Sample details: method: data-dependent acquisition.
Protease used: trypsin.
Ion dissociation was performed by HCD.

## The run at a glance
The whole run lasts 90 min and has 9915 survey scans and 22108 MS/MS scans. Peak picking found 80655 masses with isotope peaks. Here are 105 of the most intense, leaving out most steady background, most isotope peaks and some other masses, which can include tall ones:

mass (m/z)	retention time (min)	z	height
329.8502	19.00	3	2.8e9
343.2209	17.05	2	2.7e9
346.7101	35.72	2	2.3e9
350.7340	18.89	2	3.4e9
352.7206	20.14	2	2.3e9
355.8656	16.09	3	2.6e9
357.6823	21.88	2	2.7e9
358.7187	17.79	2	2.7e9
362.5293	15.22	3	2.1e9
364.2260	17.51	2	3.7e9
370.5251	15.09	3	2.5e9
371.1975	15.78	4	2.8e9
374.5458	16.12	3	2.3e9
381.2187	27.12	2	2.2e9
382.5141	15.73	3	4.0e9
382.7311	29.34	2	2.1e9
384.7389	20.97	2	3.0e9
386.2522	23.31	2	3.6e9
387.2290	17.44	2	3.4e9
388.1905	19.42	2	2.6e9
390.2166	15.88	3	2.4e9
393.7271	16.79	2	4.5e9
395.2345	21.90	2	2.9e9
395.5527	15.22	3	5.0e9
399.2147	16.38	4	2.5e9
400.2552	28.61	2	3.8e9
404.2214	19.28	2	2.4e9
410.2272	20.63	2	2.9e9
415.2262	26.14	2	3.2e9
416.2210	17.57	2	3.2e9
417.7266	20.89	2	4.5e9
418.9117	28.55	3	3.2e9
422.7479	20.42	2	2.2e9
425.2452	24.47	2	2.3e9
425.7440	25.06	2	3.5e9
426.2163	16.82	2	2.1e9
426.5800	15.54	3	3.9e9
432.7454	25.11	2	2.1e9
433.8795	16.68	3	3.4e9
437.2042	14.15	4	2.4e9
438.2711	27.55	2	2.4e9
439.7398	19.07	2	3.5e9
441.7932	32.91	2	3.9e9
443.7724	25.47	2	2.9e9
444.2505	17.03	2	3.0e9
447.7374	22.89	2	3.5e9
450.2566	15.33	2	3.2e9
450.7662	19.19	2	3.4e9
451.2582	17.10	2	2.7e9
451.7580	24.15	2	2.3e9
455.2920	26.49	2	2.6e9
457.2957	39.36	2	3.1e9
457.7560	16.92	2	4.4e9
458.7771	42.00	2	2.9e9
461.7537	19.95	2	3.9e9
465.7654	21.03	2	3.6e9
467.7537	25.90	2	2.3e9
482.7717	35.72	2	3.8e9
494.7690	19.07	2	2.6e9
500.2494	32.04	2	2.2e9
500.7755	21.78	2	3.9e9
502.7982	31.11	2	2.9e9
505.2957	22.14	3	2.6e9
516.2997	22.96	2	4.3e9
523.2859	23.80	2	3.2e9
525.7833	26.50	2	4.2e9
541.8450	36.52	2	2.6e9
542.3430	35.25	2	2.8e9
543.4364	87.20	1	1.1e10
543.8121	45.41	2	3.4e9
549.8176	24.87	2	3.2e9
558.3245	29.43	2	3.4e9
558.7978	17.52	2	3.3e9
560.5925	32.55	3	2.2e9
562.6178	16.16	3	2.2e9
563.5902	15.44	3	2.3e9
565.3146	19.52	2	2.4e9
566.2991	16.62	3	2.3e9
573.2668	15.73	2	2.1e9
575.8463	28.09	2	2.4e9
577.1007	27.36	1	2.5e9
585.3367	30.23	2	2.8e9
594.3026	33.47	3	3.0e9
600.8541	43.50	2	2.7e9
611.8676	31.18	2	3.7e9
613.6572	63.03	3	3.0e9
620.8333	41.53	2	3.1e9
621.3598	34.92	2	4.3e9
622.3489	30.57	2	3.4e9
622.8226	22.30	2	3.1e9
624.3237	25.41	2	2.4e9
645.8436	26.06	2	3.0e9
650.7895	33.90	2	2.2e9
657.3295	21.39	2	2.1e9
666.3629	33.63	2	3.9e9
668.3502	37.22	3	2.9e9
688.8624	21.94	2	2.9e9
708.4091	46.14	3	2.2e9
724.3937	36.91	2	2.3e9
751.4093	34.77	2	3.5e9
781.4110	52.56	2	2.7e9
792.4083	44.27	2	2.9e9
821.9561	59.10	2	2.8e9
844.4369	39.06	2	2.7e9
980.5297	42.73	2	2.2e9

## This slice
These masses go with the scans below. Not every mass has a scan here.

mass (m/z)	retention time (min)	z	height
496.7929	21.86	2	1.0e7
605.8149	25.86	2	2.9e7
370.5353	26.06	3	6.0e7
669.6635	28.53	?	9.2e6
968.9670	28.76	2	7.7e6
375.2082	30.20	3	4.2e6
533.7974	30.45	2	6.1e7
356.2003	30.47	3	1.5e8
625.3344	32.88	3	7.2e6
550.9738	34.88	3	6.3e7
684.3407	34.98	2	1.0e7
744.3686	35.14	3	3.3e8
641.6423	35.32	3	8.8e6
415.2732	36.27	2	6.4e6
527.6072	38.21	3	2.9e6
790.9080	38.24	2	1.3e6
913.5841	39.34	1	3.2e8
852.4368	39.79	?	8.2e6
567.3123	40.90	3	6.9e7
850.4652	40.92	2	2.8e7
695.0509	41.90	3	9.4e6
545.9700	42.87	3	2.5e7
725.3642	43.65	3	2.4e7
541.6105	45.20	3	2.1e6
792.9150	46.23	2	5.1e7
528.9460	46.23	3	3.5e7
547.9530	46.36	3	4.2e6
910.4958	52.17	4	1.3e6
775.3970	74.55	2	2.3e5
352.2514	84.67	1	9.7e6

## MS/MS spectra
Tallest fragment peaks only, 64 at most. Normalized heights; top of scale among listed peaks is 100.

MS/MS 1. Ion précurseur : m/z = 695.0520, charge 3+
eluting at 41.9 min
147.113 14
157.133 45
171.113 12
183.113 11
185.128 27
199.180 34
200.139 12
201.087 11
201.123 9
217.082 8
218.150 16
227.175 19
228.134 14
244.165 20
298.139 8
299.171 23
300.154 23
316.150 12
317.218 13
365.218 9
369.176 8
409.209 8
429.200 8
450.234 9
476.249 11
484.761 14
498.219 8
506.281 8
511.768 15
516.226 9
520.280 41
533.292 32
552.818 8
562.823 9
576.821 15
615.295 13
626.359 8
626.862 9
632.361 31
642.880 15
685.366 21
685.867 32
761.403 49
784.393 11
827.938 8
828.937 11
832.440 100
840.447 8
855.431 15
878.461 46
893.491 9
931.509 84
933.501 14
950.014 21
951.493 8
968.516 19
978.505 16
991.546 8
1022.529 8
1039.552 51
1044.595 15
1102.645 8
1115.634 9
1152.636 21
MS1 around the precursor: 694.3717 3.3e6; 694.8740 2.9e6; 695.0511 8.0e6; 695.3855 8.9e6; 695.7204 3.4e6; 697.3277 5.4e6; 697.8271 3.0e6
Peptide: ALNLQDK(+57.02)QAIVAEVSEVAK
Probability: 0.45
Alternative assignments: ALNLQD(+57.02)KQAIVAEVSEVAK, 0.25; none of these, 0.30
The doubt is over which residue is modified.
Assigned peaks under the best match:
y8	832.440
y9	931.509
b9	1039.552
y7	761.403
a2	157.133
b9++	520.280
y5	533.292
y6	632.361
b2	185.128
b3	299.171
int(VAE)	300.154
b10	1152.636
y17++	950.014
b8	968.516
y2	218.150
b9-NH3++	511.768
y10	1044.595
b10++	576.821
int(LN)	228.134
b8++	484.761
b17++	933.501
y1	147.113
y3	317.218
y2-H2O	200.139
int(EVS)	316.150
int(VA)	171.113
int(AE)	201.087
b8-NH3++	476.249
b11++ isotope	626.862
y2-NH3	201.123
y11	1115.634
b9-NH3	1022.529
int(EVS-H2O)	298.139
int(SE)	217.082
b11++	626.359
y15-NH3++	827.938
b8-NH3	951.493

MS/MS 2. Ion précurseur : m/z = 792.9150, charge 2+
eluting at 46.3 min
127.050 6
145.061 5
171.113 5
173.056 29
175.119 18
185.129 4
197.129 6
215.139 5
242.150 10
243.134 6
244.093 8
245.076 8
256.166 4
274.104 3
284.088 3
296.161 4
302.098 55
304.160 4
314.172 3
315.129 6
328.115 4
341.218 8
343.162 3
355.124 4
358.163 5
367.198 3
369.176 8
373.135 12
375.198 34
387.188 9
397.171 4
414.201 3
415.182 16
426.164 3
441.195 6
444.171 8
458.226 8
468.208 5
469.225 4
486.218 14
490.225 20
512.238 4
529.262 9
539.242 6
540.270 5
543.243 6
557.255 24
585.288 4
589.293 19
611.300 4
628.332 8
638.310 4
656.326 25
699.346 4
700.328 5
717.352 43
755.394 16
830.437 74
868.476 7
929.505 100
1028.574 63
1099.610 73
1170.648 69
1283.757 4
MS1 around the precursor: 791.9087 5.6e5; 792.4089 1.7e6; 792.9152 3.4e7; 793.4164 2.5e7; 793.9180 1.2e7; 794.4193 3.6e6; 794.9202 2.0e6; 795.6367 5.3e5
Peptide: GDEIAAVVLQVDAER
Probability: 0.99
Assigned peaks:
y8	929.505
y7	830.437
y10	1099.610
y11	1170.648
y9	1028.574
b3	302.098
y6	717.352
y3	375.198
b2	173.056
b7	656.326
b6	557.255
y4	490.225
y5	589.293
y1	175.119
b8	755.394
b4	415.182
b5	486.218
int(LQ)	242.150
a4	387.188
a6	529.262
a5	458.226
a7	628.332
int(VLQ)	341.218
int(DE)	245.076
b9	868.476
int(EI)	243.134
b6-H2O	539.242
b5-H2O	468.208
a2	145.061
int(AV)	171.113
int(EI-CO)	215.139
int(DEI)	358.163
y6-NH3	700.328
b7-H2O	638.310
int(IA)	185.129
y2	304.160
b4-H2O	397.171
y6-H2O	699.346
int(EIA-H2O)	296.161
int(IAA)	256.166
int(EIA)	314.172
int(QVD)	343.162
b3-H2O	284.088
int(QVDA)	414.201
a3	274.104

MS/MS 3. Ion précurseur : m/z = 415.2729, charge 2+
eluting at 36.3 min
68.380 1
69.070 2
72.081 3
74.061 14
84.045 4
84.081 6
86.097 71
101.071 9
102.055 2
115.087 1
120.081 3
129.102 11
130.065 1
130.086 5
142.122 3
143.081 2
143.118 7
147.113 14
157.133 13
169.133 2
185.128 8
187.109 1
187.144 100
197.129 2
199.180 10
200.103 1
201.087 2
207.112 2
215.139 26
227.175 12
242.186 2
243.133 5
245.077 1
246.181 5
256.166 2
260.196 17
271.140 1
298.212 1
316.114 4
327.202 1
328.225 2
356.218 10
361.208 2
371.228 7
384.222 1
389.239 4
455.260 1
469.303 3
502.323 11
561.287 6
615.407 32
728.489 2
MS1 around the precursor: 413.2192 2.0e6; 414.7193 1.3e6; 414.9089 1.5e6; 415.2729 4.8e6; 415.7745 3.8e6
Peptide: TLLLELK
Probability: 0.99
Assigned peaks:
a2	187.144
imm. L/I	86.097
y5	615.407
b2	215.139
y2	260.196
a1	74.061
y1	147.113
int(LL)	227.175
y1-H2O	129.102
y4	502.323
int(LL-CO)	199.180
int(LLE)	356.218
y3-H2O	371.228
imm. K-NH3	84.081
int(LE)	243.133
y1-NH3	130.086
y3	389.239
imm. E-H2O	84.045
int(LLLE)	469.303
y6	728.489
b3	328.225
y2-H2O	242.186
b2-H2O	197.129
imm. E	102.055

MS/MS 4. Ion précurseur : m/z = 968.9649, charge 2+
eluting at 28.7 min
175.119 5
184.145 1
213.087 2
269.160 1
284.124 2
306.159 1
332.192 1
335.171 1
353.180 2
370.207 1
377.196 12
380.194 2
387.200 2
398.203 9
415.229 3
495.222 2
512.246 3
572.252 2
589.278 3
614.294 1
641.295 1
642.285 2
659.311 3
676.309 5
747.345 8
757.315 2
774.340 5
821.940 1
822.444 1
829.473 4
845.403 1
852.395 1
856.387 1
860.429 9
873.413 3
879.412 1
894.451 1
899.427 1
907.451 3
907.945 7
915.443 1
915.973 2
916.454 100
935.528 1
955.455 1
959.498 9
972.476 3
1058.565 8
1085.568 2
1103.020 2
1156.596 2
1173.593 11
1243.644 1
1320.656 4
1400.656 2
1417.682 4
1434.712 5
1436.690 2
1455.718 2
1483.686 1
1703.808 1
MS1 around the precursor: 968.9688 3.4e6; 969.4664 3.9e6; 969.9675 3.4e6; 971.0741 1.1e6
Peptide: (+57.02)-KGEMNFDVVIASPDAMR
Probability: 0.60
Alternative assignments: K(+57.02)GEMNFDVVIASPDAMR, 0.05; none of these, 0.35
The doubt is over which residue is modified.
Assigned peaks under the best match:
y3	377.196
y11	1173.593
y9	959.498
y8	860.429
y10	1058.565
y7	747.345
y6	676.309
y13	1434.712
y1	175.119
y12	1320.656
y13-NH3	1417.682
y5	589.278
y5-NH3	572.252
int(PDA)	284.124
y2	306.159

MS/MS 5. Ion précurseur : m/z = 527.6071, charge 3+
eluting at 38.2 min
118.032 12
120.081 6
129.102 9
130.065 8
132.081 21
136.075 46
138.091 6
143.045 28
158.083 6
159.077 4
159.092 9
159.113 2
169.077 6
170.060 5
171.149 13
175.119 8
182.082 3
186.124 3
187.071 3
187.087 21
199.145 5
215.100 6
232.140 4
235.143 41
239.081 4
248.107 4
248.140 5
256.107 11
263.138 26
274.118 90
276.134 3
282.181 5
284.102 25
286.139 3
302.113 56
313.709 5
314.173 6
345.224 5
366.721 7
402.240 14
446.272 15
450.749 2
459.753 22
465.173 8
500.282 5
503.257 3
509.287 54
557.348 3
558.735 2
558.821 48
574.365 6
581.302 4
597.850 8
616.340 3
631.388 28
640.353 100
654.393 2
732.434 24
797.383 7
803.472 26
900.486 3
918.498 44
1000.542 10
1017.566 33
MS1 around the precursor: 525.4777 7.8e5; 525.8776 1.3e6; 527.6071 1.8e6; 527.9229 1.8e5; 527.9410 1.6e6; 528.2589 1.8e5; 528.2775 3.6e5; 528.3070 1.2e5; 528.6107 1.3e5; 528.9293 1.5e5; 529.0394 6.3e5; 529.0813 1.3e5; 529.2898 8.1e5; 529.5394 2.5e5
Peptide: DWYVVDATGKTLGR
Probability: 0.99
Assigned peaks:
y12++	640.353
a2	274.118
b2	302.113
y10++	509.287
y11++	558.821
imm. Y	136.075
y9	918.498
int(YV-CO)	235.143
y10	1017.566
y6	631.388
y8	803.472
int(YV)	263.138
b2-H2O	284.102
y7	732.434
y9++	459.753
y4	446.272
y8++	402.240
int(VV-CO)	171.149
y10-NH3	1000.542
imm. W	159.092
b3	465.173
y1	175.119
y7++	366.721
y5	574.365
int(VD)	215.100
int(VVD)	314.173
y3	345.224
y10-H2O++	500.282
int(VV)	199.145
y2	232.140
int(TG)	159.077
int(DA)	187.071
int(VDA)	286.139
y9-H2O	900.486
int(GK)	186.124
y9-H2O++	450.749

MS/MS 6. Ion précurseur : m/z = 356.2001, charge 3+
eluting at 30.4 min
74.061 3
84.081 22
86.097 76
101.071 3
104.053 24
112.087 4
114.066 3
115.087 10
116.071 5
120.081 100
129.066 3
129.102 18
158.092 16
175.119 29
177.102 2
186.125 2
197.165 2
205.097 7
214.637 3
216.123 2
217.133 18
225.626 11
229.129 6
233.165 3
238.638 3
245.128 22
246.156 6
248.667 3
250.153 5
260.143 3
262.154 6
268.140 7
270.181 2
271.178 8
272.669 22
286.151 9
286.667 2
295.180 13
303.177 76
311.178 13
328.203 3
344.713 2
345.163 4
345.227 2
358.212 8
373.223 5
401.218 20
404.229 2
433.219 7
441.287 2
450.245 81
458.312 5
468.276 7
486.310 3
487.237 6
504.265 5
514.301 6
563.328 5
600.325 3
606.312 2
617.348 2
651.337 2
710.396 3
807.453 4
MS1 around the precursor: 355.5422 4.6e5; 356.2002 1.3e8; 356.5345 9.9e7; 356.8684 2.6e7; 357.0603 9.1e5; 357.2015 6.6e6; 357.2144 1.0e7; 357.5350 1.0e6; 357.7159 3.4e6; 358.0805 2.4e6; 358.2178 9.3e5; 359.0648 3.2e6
Peptide: MKPFIFGAR
Probability: 0.99
Assigned peaks:
imm. F	120.081
y4	450.245
imm. L/I	86.097
y3	303.177
y1	175.119
imm. M	104.053
imm. K-NH3	84.081
int(PF)	245.128
int(PF-CO)	217.133
y1-NH3	158.092
y4++	225.626
y3-NH3	286.151
int(PFI)	358.212
y8++	468.276
int(FG)	205.097
y4-NH3	433.219
y2	246.156
b4-NH3	487.237
y2-NH3	229.129
int(KPF)	373.223
y5	563.328
b4	504.265
imm. R-NH3	112.087
y7	807.453
int(KPFI)	486.310
int(GA-CO)	101.071
b5-NH3	600.325
b2	260.143
int(GA)	129.066
y6	710.396
b5	617.348
int(FG-CO)	177.102
y7++	404.229

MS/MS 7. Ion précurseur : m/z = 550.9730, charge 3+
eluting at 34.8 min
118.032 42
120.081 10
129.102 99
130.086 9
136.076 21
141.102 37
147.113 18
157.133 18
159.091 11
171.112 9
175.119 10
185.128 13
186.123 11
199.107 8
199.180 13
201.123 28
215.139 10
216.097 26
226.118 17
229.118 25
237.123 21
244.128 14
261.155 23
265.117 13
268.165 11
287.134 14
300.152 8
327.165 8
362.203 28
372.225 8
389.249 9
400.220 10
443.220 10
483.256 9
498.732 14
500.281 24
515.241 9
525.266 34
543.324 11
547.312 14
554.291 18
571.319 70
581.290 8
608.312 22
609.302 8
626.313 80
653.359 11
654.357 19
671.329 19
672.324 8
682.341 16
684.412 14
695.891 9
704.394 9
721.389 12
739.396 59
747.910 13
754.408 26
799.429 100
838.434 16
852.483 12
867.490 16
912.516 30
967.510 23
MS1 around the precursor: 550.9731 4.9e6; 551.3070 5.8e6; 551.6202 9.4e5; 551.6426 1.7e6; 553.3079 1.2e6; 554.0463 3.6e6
Peptide: (+57.02)-KVSQALDILTYTNK
Probability: 0.65
Alternative assignments: K(+57.02)VSQALDILTYTNK, 0.10; none of these, 0.25
The doubt is over which residue is modified.
Assigned peaks under the best match:
b7	799.429
y1-H2O	129.102
y5	626.313
b5	571.319
y6	739.396
y4	525.266
b8	912.516
int(LD-CO)	201.123
y3	362.203
int(SQ)	216.097
int(LD)	229.118
b4	500.281
y2	261.155
y8	967.510
imm. Y	136.076
int(TY-CO)	237.123
y1	147.113
int(AL-CO)	157.133
b5-NH3	554.291
int(SQA)	287.134
y2-NH3	244.128
int(AL)	185.128
int(TY)	265.117
y6-H2O	721.389
y7	852.483
b1	186.123
b2-NH3	268.165
a5	543.324
b7++	400.220
int(LT)	215.139
y1-NH3	130.086
b4-NH3	483.256
b3	372.225

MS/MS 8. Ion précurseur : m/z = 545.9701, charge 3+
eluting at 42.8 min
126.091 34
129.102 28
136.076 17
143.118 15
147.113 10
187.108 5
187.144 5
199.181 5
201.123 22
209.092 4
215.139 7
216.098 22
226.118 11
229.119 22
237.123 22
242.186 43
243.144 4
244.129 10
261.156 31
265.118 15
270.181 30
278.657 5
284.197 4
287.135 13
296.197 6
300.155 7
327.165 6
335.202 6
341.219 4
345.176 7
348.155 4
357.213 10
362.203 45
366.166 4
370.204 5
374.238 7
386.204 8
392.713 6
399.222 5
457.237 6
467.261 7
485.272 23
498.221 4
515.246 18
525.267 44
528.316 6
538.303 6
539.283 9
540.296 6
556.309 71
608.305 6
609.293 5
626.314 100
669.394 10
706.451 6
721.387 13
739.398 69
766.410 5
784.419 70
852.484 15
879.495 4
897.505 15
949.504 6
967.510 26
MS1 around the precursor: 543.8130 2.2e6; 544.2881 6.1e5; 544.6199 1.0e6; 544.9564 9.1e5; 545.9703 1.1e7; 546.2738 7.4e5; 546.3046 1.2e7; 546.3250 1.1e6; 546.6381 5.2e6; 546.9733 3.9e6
Peptide: K(+42.01)VSQALDILTYTNK
Probability: 0.45
Alternative assignments: (+42.01)-KVSQALDILTYTNK, 0.40; none of these, 0.15
The doubt is over which residue is modified.
Assigned peaks under the best match:
y5	626.314
b5	556.309
b7	784.419
y6	739.398
y3	362.203
y4	525.267
a2	242.186
imm. K(ac)-NH3	126.091
y2	261.156
b2	270.181
y1-H2O	129.102
y8	967.510
b4	485.272
int(SQ)	216.098
int(LD)	229.119
int(TY-CO)	237.123
int(LD-CO)	201.123
imm. Y	136.076
b8	897.505
y7	852.484
int(TY)	265.118
a1	143.118
int(SQA)	287.135
y6-H2O	721.387
b6	669.394
b3	357.213
y1	147.113
y2-NH3	244.129
b5-NH3	539.283
int(VSQA)	386.204
y3-NH3	345.176
int(LT)	215.139
int(ALD)	300.155
b4-H2O	467.261
y5-H2O	608.305
prec-NH3+++	540.296
b6++	335.202
a5	528.316
b5-H2O	538.303
y8-H2O	949.504
b7++	392.713
y6++	370.204
y5-NH3	609.293
b5++	278.657
b7-H2O	766.410
int(LT-CO)	187.144
int(VS)	187.108
int(TYT)	366.166
int(TYT-H2O)	348.155
b8-H2O	879.495
y2-H2O	243.144

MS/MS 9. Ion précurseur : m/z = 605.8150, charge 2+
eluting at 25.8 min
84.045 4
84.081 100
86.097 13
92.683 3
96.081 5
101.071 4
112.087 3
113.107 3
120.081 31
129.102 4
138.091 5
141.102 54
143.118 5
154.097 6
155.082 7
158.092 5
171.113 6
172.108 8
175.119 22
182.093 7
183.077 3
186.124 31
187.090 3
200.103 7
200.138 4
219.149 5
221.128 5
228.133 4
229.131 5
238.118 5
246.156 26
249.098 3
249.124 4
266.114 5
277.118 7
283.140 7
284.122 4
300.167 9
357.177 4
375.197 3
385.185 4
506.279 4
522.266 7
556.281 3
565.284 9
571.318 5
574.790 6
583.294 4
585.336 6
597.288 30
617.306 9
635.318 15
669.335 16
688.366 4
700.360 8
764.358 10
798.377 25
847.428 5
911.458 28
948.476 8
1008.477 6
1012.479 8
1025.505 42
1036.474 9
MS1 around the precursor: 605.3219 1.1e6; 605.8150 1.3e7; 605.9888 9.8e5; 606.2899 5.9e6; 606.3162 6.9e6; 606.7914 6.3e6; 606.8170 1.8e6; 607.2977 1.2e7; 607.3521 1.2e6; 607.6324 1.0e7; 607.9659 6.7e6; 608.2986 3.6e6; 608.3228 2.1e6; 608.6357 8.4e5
Peptide: K(+57.02)NIEFFEAR
Probability: 0.50
Alternative assignments: (+57.02)-KNIEFFEAR, 0.35
The doubt is over which residue is modified.
Assigned peaks under the best match:
y8	1025.505
imm. F	120.081
y7	911.458
y2	246.156
y6	798.377
y1	175.119
y5	669.335
imm. L/I	86.097
b2	300.167
b2-NH3	283.140
y4	522.266
y8-NH3	1008.477
y1-NH3	158.092
y2-NH3	229.131
imm. E-H2O	84.045
int(NIE)	357.177
imm. R-NH3	112.087
y3	375.197

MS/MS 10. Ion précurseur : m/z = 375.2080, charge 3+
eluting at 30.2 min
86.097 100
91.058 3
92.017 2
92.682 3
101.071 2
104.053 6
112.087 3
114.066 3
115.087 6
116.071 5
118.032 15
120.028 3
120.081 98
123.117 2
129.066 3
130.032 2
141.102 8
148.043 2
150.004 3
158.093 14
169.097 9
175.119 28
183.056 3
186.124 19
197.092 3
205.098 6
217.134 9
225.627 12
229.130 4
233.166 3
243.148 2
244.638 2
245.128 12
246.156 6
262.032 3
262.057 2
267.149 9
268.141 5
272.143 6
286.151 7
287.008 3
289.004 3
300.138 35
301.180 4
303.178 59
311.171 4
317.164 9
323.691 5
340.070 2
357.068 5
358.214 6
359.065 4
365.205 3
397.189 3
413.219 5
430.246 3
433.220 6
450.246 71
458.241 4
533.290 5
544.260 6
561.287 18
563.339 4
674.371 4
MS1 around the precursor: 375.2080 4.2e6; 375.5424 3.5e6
Peptide: (+57.02)-MKPFIFGAR
Probability: 0.45
Alternative assignments: MK(+57.02)PFIFGAR, 0.15; M(+57.02)KPFIFGAR, 0.10; none of these, 0.30
The doubt is over which residue is modified.
Assigned peaks under the best match:
imm. L/I	86.097
imm. F	120.081
y4	450.246
y3	303.178
b2-NH3	300.138
y1	175.119
b4	561.287
y1-NH3	158.093
int(PF)	245.128
y4++	225.627
b2	317.164
int(PF-CO)	217.134
y3-NH3	286.151
imm. M	104.053
b4-NH3	544.260
y4-NH3	433.220
b4-H2O++	272.143
y2	246.156
int(PFI)	358.214
int(FG)	205.098
a4	533.290
y2-NH3	229.130
b5	674.371
int(GA)	129.066
b3-NH3	397.189
imm. R-NH3	112.087
int(GA-CO)	101.071

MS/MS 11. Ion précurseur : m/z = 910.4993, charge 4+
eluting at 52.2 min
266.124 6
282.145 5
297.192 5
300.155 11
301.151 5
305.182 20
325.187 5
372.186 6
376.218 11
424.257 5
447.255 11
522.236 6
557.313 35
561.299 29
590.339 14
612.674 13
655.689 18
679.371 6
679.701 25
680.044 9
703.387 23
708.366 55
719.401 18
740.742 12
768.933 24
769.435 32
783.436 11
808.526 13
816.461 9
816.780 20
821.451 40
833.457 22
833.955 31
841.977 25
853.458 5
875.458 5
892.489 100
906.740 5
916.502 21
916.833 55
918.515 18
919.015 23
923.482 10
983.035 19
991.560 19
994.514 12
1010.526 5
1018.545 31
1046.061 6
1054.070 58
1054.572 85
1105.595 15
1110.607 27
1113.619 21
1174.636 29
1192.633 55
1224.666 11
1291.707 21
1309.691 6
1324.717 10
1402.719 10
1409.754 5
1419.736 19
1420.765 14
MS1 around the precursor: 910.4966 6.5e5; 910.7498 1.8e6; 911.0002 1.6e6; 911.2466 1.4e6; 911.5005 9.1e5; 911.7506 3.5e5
Peptide: HQKPVPALNQPGGIVEK(+42.01)EAAIQVSNVAIFNAATGK
Probability: 0.90
Assigned peaks:
y9	892.489
b20++ isotope	1054.572
b20++	1054.070
y12	1192.633
y7	708.366
b26+++ isotope	916.833
y8	821.451
b10++	557.313
b15++ isotope	769.435
b19++	1018.545
b16++ isotope	833.955
y6	561.299
b22++	1174.636
b21++	1110.607
b15++	768.933
b17++ isotope	919.015
b16++	833.457
y13	1291.707
b26+++	916.502
b10	1113.619
y3	305.182
y10	991.560
y14	1419.736
b18++	983.035
b17++	918.515
b18+++	655.689
b14++	719.401
y11	1105.595
b5	590.339
b14-NH3	1420.765
b17+++	612.674
b21+++	740.742
y4	376.218
int(EK(+42.01))	300.155
y5	447.255
b22+++	783.436
y27+++	923.482
y14-NH3	1402.719
b13	1324.717
b23+++	816.461
int(SNVA)	372.186
b19+++	679.371
b2	266.124
b27++	1409.754
y9-NH3	875.458
int(PGGI)	325.187
int(VSN)	301.151
int(EK(+42.01)-H2O)	282.145
int(PGGIV)	424.257

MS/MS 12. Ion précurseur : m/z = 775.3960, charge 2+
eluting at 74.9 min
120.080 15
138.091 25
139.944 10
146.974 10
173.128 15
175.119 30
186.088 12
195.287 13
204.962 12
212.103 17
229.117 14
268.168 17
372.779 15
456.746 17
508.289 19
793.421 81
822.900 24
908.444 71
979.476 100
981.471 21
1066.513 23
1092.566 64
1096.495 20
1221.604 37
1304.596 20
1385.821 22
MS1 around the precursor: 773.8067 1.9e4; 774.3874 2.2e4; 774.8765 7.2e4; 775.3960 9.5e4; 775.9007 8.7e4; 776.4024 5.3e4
Peptide: GATVELADGVEGYLR
Probability: 0.99
Assigned peaks:
y9	979.476
y7	793.421
y8	908.444
y10	1092.566
y11	1221.604
y1	175.119
y4	508.289
b3-H2O	212.103
int(VE)	229.117

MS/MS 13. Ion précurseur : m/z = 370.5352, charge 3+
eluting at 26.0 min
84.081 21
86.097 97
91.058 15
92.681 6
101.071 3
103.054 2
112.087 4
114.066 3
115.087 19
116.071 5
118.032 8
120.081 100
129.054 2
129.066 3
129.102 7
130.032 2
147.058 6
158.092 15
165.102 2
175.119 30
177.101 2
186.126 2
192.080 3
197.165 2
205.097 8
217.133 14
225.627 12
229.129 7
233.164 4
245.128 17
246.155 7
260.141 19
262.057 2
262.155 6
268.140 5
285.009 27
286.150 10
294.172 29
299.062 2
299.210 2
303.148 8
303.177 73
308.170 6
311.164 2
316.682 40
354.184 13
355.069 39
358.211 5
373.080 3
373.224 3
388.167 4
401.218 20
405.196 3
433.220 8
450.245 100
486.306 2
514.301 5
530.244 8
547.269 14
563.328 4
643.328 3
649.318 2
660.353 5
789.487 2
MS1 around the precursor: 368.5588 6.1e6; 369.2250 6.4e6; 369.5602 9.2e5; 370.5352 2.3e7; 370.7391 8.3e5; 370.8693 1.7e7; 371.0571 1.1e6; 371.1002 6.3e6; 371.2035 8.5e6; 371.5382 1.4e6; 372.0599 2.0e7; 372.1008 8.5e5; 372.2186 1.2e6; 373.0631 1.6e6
Relative to scan 6, the neutral mass is about 43.01 Da heavier. Recurring here: that scan's y1, y2, y3, y4, y4++ and y5. Shifted by that mass: scan 6's b2 to 303.148, b4 to 547.269, b5 to 660.353.
Peptide: (+43.01)-MKPFIFGAR
Probability: 0.70
Alternative assignments: MK(+43.01)PFIFGAR, 0.10; none of these, 0.20
The doubt is over which residue is modified.
Assigned peaks under the best match:
y4	450.245
imm. F	120.081
imm. L/I	86.097
y3	303.177
y1	175.119
imm. K-NH3	84.081
int(PF)	245.128
y1-NH3	158.092
b4	547.269
int(PF-CO)	217.133
y4++	225.627
y3-NH3	286.150
b4-NH3	530.244
b2	303.148
int(FG)	205.097
y4-NH3	433.220
y2-NH3	229.129
y2	246.155
a1	147.058
b5	660.353
int(PFI)	358.211
y5	563.328
imm. R-NH3	112.087
int(KPF)	373.224
int(GA-CO)	101.071
b5-NH3	643.328
int(GA)	129.066
int(KPFI)	486.306
int(FG-CO)	177.101

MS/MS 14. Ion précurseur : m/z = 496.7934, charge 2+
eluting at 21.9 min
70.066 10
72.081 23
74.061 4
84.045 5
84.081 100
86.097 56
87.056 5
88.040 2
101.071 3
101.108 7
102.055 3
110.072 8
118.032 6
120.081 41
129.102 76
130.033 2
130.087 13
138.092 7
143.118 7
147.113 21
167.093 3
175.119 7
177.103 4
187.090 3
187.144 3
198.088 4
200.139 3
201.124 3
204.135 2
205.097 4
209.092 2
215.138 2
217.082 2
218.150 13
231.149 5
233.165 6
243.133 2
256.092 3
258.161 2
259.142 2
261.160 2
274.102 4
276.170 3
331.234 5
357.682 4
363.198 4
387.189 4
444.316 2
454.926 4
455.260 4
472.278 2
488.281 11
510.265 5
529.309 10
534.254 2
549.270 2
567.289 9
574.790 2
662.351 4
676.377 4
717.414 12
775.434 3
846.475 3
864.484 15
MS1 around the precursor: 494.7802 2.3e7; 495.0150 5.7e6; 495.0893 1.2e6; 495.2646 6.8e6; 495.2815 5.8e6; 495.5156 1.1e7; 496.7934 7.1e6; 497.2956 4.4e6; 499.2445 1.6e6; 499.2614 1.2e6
Peptide: KFGSELLAK
Probability: 0.99
Assigned peaks:
imm. K-NH3	84.081
y1-H2O	129.102
imm. L/I	86.097
imm. F	120.081
y1	147.113
y8	864.484
y2	218.150
y1-NH3	130.087
y7	717.414
prec-NH3++	488.281
a1	101.108
y3	331.234
imm. E-H2O	84.045
int(GSEL)	387.189
int(GSE)	274.102
b6	662.351
y2-NH3	201.124
imm. E	102.055
b7	775.434
b8	846.475
b2	276.170
y2-H2O	200.139
int(GSE-H2O)	256.092
y4	444.316
b2-NH3	259.142
b5	549.270
b2-H2O	258.161

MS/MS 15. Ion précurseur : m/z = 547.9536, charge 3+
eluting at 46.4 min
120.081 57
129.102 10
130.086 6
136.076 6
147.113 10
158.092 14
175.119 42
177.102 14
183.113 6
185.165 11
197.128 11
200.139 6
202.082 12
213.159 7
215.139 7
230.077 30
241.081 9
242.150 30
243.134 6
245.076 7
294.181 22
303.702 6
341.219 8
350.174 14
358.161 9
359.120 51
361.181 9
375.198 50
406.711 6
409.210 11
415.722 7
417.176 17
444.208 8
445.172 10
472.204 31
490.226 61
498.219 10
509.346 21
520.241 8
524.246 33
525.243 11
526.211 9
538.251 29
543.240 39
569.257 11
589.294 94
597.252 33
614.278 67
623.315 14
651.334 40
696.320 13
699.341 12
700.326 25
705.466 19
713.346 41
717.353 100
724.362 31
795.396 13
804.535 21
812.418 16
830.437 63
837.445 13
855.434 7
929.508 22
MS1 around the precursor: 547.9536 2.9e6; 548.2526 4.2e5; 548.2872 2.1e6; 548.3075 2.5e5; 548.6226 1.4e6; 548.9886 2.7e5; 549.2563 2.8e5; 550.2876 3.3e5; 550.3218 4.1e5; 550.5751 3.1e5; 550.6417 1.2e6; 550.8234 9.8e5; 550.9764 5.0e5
Peptide: (+57.02)-GDEIAAVVLQVDAER
Probability: 0.45
Alternative assignments: GD(+57.02)EIAAVVLQVDAER, 0.25; none of these, 0.30
The doubt is over which residue is modified.
Assigned peaks under the best match:
y6	717.353
y5	589.294
b6	614.278
y7	830.437
y4	490.226
b3	359.120
y3	375.198
y1	175.119
b7	713.346
b5	543.240
b4	472.204
b2	230.077
int(LQ)	242.150
y6-NH3	700.326
y8	929.508
b8	812.418
y6-H2O++	350.174
y1-NH3	158.092
a2	202.082
y6-H2O	699.341
int(VL-CO)	185.165
int(DEI)	358.161
int(VLQ)	341.219
a4	444.208
int(EI-CO)	215.139
int(VL)	213.159
y7++	415.722
int(DE)	245.076
int(EI)	243.134

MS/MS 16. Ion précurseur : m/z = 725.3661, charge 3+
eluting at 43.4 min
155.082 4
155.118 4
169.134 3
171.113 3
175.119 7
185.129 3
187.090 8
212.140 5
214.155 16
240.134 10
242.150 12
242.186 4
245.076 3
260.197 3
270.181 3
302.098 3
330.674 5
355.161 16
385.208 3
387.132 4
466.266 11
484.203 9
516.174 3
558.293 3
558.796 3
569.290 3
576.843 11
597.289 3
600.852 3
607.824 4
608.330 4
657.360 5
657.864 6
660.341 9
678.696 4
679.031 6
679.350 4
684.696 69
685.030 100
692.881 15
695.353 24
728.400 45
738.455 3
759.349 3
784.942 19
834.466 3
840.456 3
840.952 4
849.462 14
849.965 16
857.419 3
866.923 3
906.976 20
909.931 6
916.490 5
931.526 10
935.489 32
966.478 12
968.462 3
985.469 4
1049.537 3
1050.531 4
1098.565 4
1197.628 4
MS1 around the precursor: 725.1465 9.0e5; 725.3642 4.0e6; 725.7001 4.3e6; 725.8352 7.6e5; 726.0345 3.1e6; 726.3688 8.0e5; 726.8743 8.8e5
Peptide: LAGLASAADDVKDDQSQIDIK selected as M+1
Probability: 0.10
Alternative assignments: LAGLASAADDVKDDQ(+0.98)SQIDIK, 0.10; LAGLASAADDVKDDQSQ(+0.98)IDIK, 0.05; none of these, 0.75
Either deamidation, or the instrument picked a heavier isotope.
Assigned peaks under the best match:
a3	214.155
y18++	966.478
b3	242.150
y17++	909.931
y2-H2O	242.186
y2	260.197
b2	185.129

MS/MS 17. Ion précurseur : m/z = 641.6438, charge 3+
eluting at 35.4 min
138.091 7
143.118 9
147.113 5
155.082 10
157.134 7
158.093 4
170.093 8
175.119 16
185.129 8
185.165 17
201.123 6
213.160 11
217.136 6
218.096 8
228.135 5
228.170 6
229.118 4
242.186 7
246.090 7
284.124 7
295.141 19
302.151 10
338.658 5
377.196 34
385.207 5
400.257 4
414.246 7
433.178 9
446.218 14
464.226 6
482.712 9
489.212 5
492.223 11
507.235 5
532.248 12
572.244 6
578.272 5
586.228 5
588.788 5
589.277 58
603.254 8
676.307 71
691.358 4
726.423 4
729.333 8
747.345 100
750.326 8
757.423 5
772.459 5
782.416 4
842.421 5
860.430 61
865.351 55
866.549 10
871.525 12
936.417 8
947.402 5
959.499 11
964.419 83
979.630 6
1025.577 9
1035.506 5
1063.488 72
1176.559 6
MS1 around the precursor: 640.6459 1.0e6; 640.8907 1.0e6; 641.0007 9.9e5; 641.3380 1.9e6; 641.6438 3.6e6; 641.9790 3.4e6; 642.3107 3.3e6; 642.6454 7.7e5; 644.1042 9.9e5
Peptide: (+43.01)-KGEMNFDVVIASPDAMR
Probability: 0.70
Alternative assignments: none of these, 0.30
Assigned peaks:
y7	747.345
b8	964.419
b9	1063.488
y6	676.307
y8	860.430
y5	589.277
b7	865.351
y3	377.196
y5++	295.141
int(VI-CO)	185.165
y1	175.119
b9++	532.248
int(VI)	213.160
y9	959.499
y4	492.223
b7++	433.178
b8++	482.712
int(MN-CO)	218.096
int(IA)	185.129
b5	603.254
y7-H2O	729.333
b6	750.326
int(PDA)	284.124
int(MN)	246.090
int(IA-CO)	157.134
y5-NH3	572.244
b5-NH3	586.228
y6++	338.658
y8-H2O	842.421
b10++	588.788
b4	489.212
y1-NH3	158.093

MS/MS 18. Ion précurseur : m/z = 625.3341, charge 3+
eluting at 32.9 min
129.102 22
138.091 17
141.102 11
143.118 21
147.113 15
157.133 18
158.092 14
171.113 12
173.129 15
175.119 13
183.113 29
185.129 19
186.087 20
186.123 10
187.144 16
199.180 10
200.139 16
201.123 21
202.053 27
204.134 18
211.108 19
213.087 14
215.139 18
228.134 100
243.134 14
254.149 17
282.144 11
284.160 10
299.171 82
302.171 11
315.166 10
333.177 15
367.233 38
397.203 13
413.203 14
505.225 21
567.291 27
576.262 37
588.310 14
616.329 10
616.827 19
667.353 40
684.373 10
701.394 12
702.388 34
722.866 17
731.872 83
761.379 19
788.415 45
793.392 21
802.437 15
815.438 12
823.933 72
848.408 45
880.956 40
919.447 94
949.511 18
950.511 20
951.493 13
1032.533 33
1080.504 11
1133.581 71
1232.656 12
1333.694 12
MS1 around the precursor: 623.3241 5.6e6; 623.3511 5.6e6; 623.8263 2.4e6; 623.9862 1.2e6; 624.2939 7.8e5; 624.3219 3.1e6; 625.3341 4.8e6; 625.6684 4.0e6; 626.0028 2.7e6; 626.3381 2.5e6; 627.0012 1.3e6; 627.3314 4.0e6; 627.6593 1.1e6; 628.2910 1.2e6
Peptide: INALETVTIASK(+57.02)AGDEGK
Probability: 0.90
Assigned peaks:
b2	228.134
y9	919.447
y14++	731.872
b3	299.171
y16++	823.933
y11	1133.581
y15++	788.415
y8	848.408
y13++	667.353
y17++	880.956
y6	576.262
y10	1032.533
int(TV-H2O)	183.113
y11++	567.291
y1-H2O	129.102
y5	505.225
int(TV)	201.123
int(NA)	186.087
b2-NH3	211.108
y7	761.379
int(AL)	185.129
y12++	616.827
int(TI)	215.139
y2	204.134
int(AL-CO)	157.133
y14-H2O++	722.866
a2	200.139
int(TI-CO)	187.144
y3	333.177
y1	147.113
int(TV-CO)	173.129
int(NA-CO)	158.092
int(LE)	243.134
y12	1232.656
y13	1333.694
int(TVT)	302.171
b3-NH3	282.144
y3-H2O	315.166
int(TVT-H2O)	284.160
y2-H2O	186.123

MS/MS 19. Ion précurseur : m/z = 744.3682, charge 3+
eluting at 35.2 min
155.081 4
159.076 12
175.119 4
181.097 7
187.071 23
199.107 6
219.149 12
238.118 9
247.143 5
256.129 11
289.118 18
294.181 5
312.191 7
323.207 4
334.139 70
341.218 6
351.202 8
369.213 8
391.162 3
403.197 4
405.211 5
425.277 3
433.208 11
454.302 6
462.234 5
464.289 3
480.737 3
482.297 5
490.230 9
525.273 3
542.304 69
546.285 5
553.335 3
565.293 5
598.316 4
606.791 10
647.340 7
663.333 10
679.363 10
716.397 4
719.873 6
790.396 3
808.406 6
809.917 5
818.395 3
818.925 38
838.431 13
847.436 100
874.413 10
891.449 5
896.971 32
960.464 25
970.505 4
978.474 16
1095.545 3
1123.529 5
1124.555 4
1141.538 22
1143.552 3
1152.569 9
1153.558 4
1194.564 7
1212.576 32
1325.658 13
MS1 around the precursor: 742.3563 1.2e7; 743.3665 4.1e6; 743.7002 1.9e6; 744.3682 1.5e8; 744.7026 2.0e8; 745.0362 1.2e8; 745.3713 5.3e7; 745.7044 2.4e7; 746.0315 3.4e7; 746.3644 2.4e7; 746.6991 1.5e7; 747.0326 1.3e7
Peptide: none found

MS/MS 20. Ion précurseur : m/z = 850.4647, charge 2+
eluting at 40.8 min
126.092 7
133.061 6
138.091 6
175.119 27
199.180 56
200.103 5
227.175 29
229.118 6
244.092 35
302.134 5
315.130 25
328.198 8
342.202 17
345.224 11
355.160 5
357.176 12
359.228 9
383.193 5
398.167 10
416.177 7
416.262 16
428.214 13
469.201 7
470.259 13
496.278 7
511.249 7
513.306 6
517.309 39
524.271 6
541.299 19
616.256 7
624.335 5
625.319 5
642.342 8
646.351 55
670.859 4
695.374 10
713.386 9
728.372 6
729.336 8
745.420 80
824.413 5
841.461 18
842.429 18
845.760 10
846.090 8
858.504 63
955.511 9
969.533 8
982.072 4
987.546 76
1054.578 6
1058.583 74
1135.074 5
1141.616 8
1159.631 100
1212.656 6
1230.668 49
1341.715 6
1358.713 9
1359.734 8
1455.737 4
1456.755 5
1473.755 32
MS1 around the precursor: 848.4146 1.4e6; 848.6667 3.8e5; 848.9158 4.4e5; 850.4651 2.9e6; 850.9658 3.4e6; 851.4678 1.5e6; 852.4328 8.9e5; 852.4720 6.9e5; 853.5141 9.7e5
Peptide: LIDQATAEIVETAK(+42.01)R
Probability: 0.90
Assigned peaks:
y10	1159.631
y6	745.420
y8	987.546
y9	1058.583
y7	858.504
a2	199.180
y5	646.351
y11	1230.668
y4	517.309
int(DQ)	244.092
y13	1473.755
b2	227.175
y1	175.119
int(DQA)	315.130
b5	541.299
b8	842.429
prec-H2O++	841.461
b3	342.202
y3	416.262
int(IDQA)	428.214
b4	470.259
int(IDQ)	357.176
y2	345.224
b7-H2O	695.374
b7	713.386
b9	955.511
y2-NH3	328.198
b6	642.342
y10-H2O	1141.616
y8-H2O	969.533
imm. K(ac)-NH3	126.092
int(DQAT)	416.177
a5	513.306
y13-H2O++	728.372
b10	1054.578
int(ID)	229.118
b5-NH3	524.271
y11-H2O	1212.656
b6-H2O	624.335
b8-H2O	824.413
b6-NH3	625.319
int(TAE)	302.134
int(QA)	200.103
y13-H2O	1455.737
y12-H2O++	670.859

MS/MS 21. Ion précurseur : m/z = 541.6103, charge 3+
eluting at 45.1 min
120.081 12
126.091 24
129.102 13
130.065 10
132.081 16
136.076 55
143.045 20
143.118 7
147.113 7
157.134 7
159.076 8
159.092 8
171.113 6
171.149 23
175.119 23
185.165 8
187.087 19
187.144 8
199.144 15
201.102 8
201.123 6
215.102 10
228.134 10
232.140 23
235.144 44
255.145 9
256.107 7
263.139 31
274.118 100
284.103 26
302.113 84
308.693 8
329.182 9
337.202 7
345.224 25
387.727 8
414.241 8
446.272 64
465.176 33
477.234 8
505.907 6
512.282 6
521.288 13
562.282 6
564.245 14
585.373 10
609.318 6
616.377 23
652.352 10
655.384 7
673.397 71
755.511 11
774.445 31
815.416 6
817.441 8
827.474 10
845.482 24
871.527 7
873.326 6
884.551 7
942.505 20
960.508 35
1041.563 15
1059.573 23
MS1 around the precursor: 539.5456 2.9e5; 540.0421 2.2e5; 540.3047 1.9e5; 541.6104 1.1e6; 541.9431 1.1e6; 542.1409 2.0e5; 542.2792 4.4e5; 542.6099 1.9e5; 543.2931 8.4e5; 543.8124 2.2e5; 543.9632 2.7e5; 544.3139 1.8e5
Against scan 5, this peptide measures about 42.01 Da heavier. Shared peaks include that scan's b2, b3, y1, y2, y3 and y4. Shifted by that mass, divided by the ion's charge: scan 5's y5 to 616.377, y6 to 673.397, y7 to 774.445, y7++ to 387.727, y8 to 845.482.
Peptide: DWYVVDATGK(+42.01)TLGR
Probability: 0.90
Assigned peaks:
a2	274.118
b2	302.113
y6	673.397
y4	446.272
imm. Y	136.076
int(YV-CO)	235.144
y9	960.508
b3	465.176
y7	774.445
int(YV)	263.139
b2-H2O	284.103
y3	345.224
y8	845.482
imm. K(ac)-NH3	126.091
y2	232.140
y10	1059.573
y1	175.119
y5	616.377
int(VV-CO)	171.149
y9-H2O	942.505
y10-H2O	1041.563
int(VV)	199.144
b4	564.245
y10-H2O++	521.288
int(VD)	215.102
y8-H2O	827.474
y12-H2O++	652.352
int(GK(+42.01))	228.134
int(TGK(+42.01))	329.182
imm. W	159.092
int(TG)	159.076
y5++	308.693
int(YVVD)	477.234
y7++	387.727
y8-H2O++	414.241
imm. K(ac)	143.118
y6-H2O	655.384
y6++	337.202
int(LG)	171.113

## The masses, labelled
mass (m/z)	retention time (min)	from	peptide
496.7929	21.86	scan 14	KFGSELLAK
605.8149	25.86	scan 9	K(+57.02)NIEFFEAR (site uncertain)
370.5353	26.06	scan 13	(+43.01)-MKPFIFGAR (uncertain)
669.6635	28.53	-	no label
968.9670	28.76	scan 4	(+57.02)-KGEMNFDVVIASPDAMR (uncertain)
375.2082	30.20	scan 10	(+57.02)-MKPFIFGAR (only a guess)
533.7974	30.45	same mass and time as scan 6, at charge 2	MKPFIFGAR
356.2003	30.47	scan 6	MKPFIFGAR
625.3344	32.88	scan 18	INALETVTIASK(+57.02)AGDEGK
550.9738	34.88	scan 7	(+57.02)-KVSQALDILTYTNK (uncertain)
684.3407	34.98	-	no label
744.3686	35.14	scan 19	no label
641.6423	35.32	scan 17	(+43.01)-KGEMNFDVVIASPDAMR (uncertain)
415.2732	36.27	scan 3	TLLLELK
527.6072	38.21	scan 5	DWYVVDATGKTLGR
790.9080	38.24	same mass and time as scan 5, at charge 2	DWYVVDATGKTLGR
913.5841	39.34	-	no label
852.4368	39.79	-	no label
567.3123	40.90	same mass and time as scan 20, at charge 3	LIDQATAEIVETAK(+42.01)R
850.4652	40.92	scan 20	LIDQATAEIVETAK(+42.01)R
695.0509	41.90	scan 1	ALNLQDK(+57.02)QAIVAEVSEVAK (only a guess)
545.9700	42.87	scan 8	K(+42.01)VSQALDILTYTNK (site uncertain)
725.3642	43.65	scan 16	LAGLASAADDVKDDQSQIDIK selected as M+1 (only a guess)
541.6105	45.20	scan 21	DWYVVDATGK(+42.01)TLGR
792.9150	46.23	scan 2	GDEIAAVVLQVDAER
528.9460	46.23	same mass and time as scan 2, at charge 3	GDEIAAVVLQVDAER
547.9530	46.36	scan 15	(+57.02)-GDEIAAVVLQVDAER (only a guess)
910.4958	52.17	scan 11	HQKPVPALNQPGGIVEK(+42.01)EAAIQVSNVAIFNAATGK
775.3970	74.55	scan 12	GATVELADGVEGYLR
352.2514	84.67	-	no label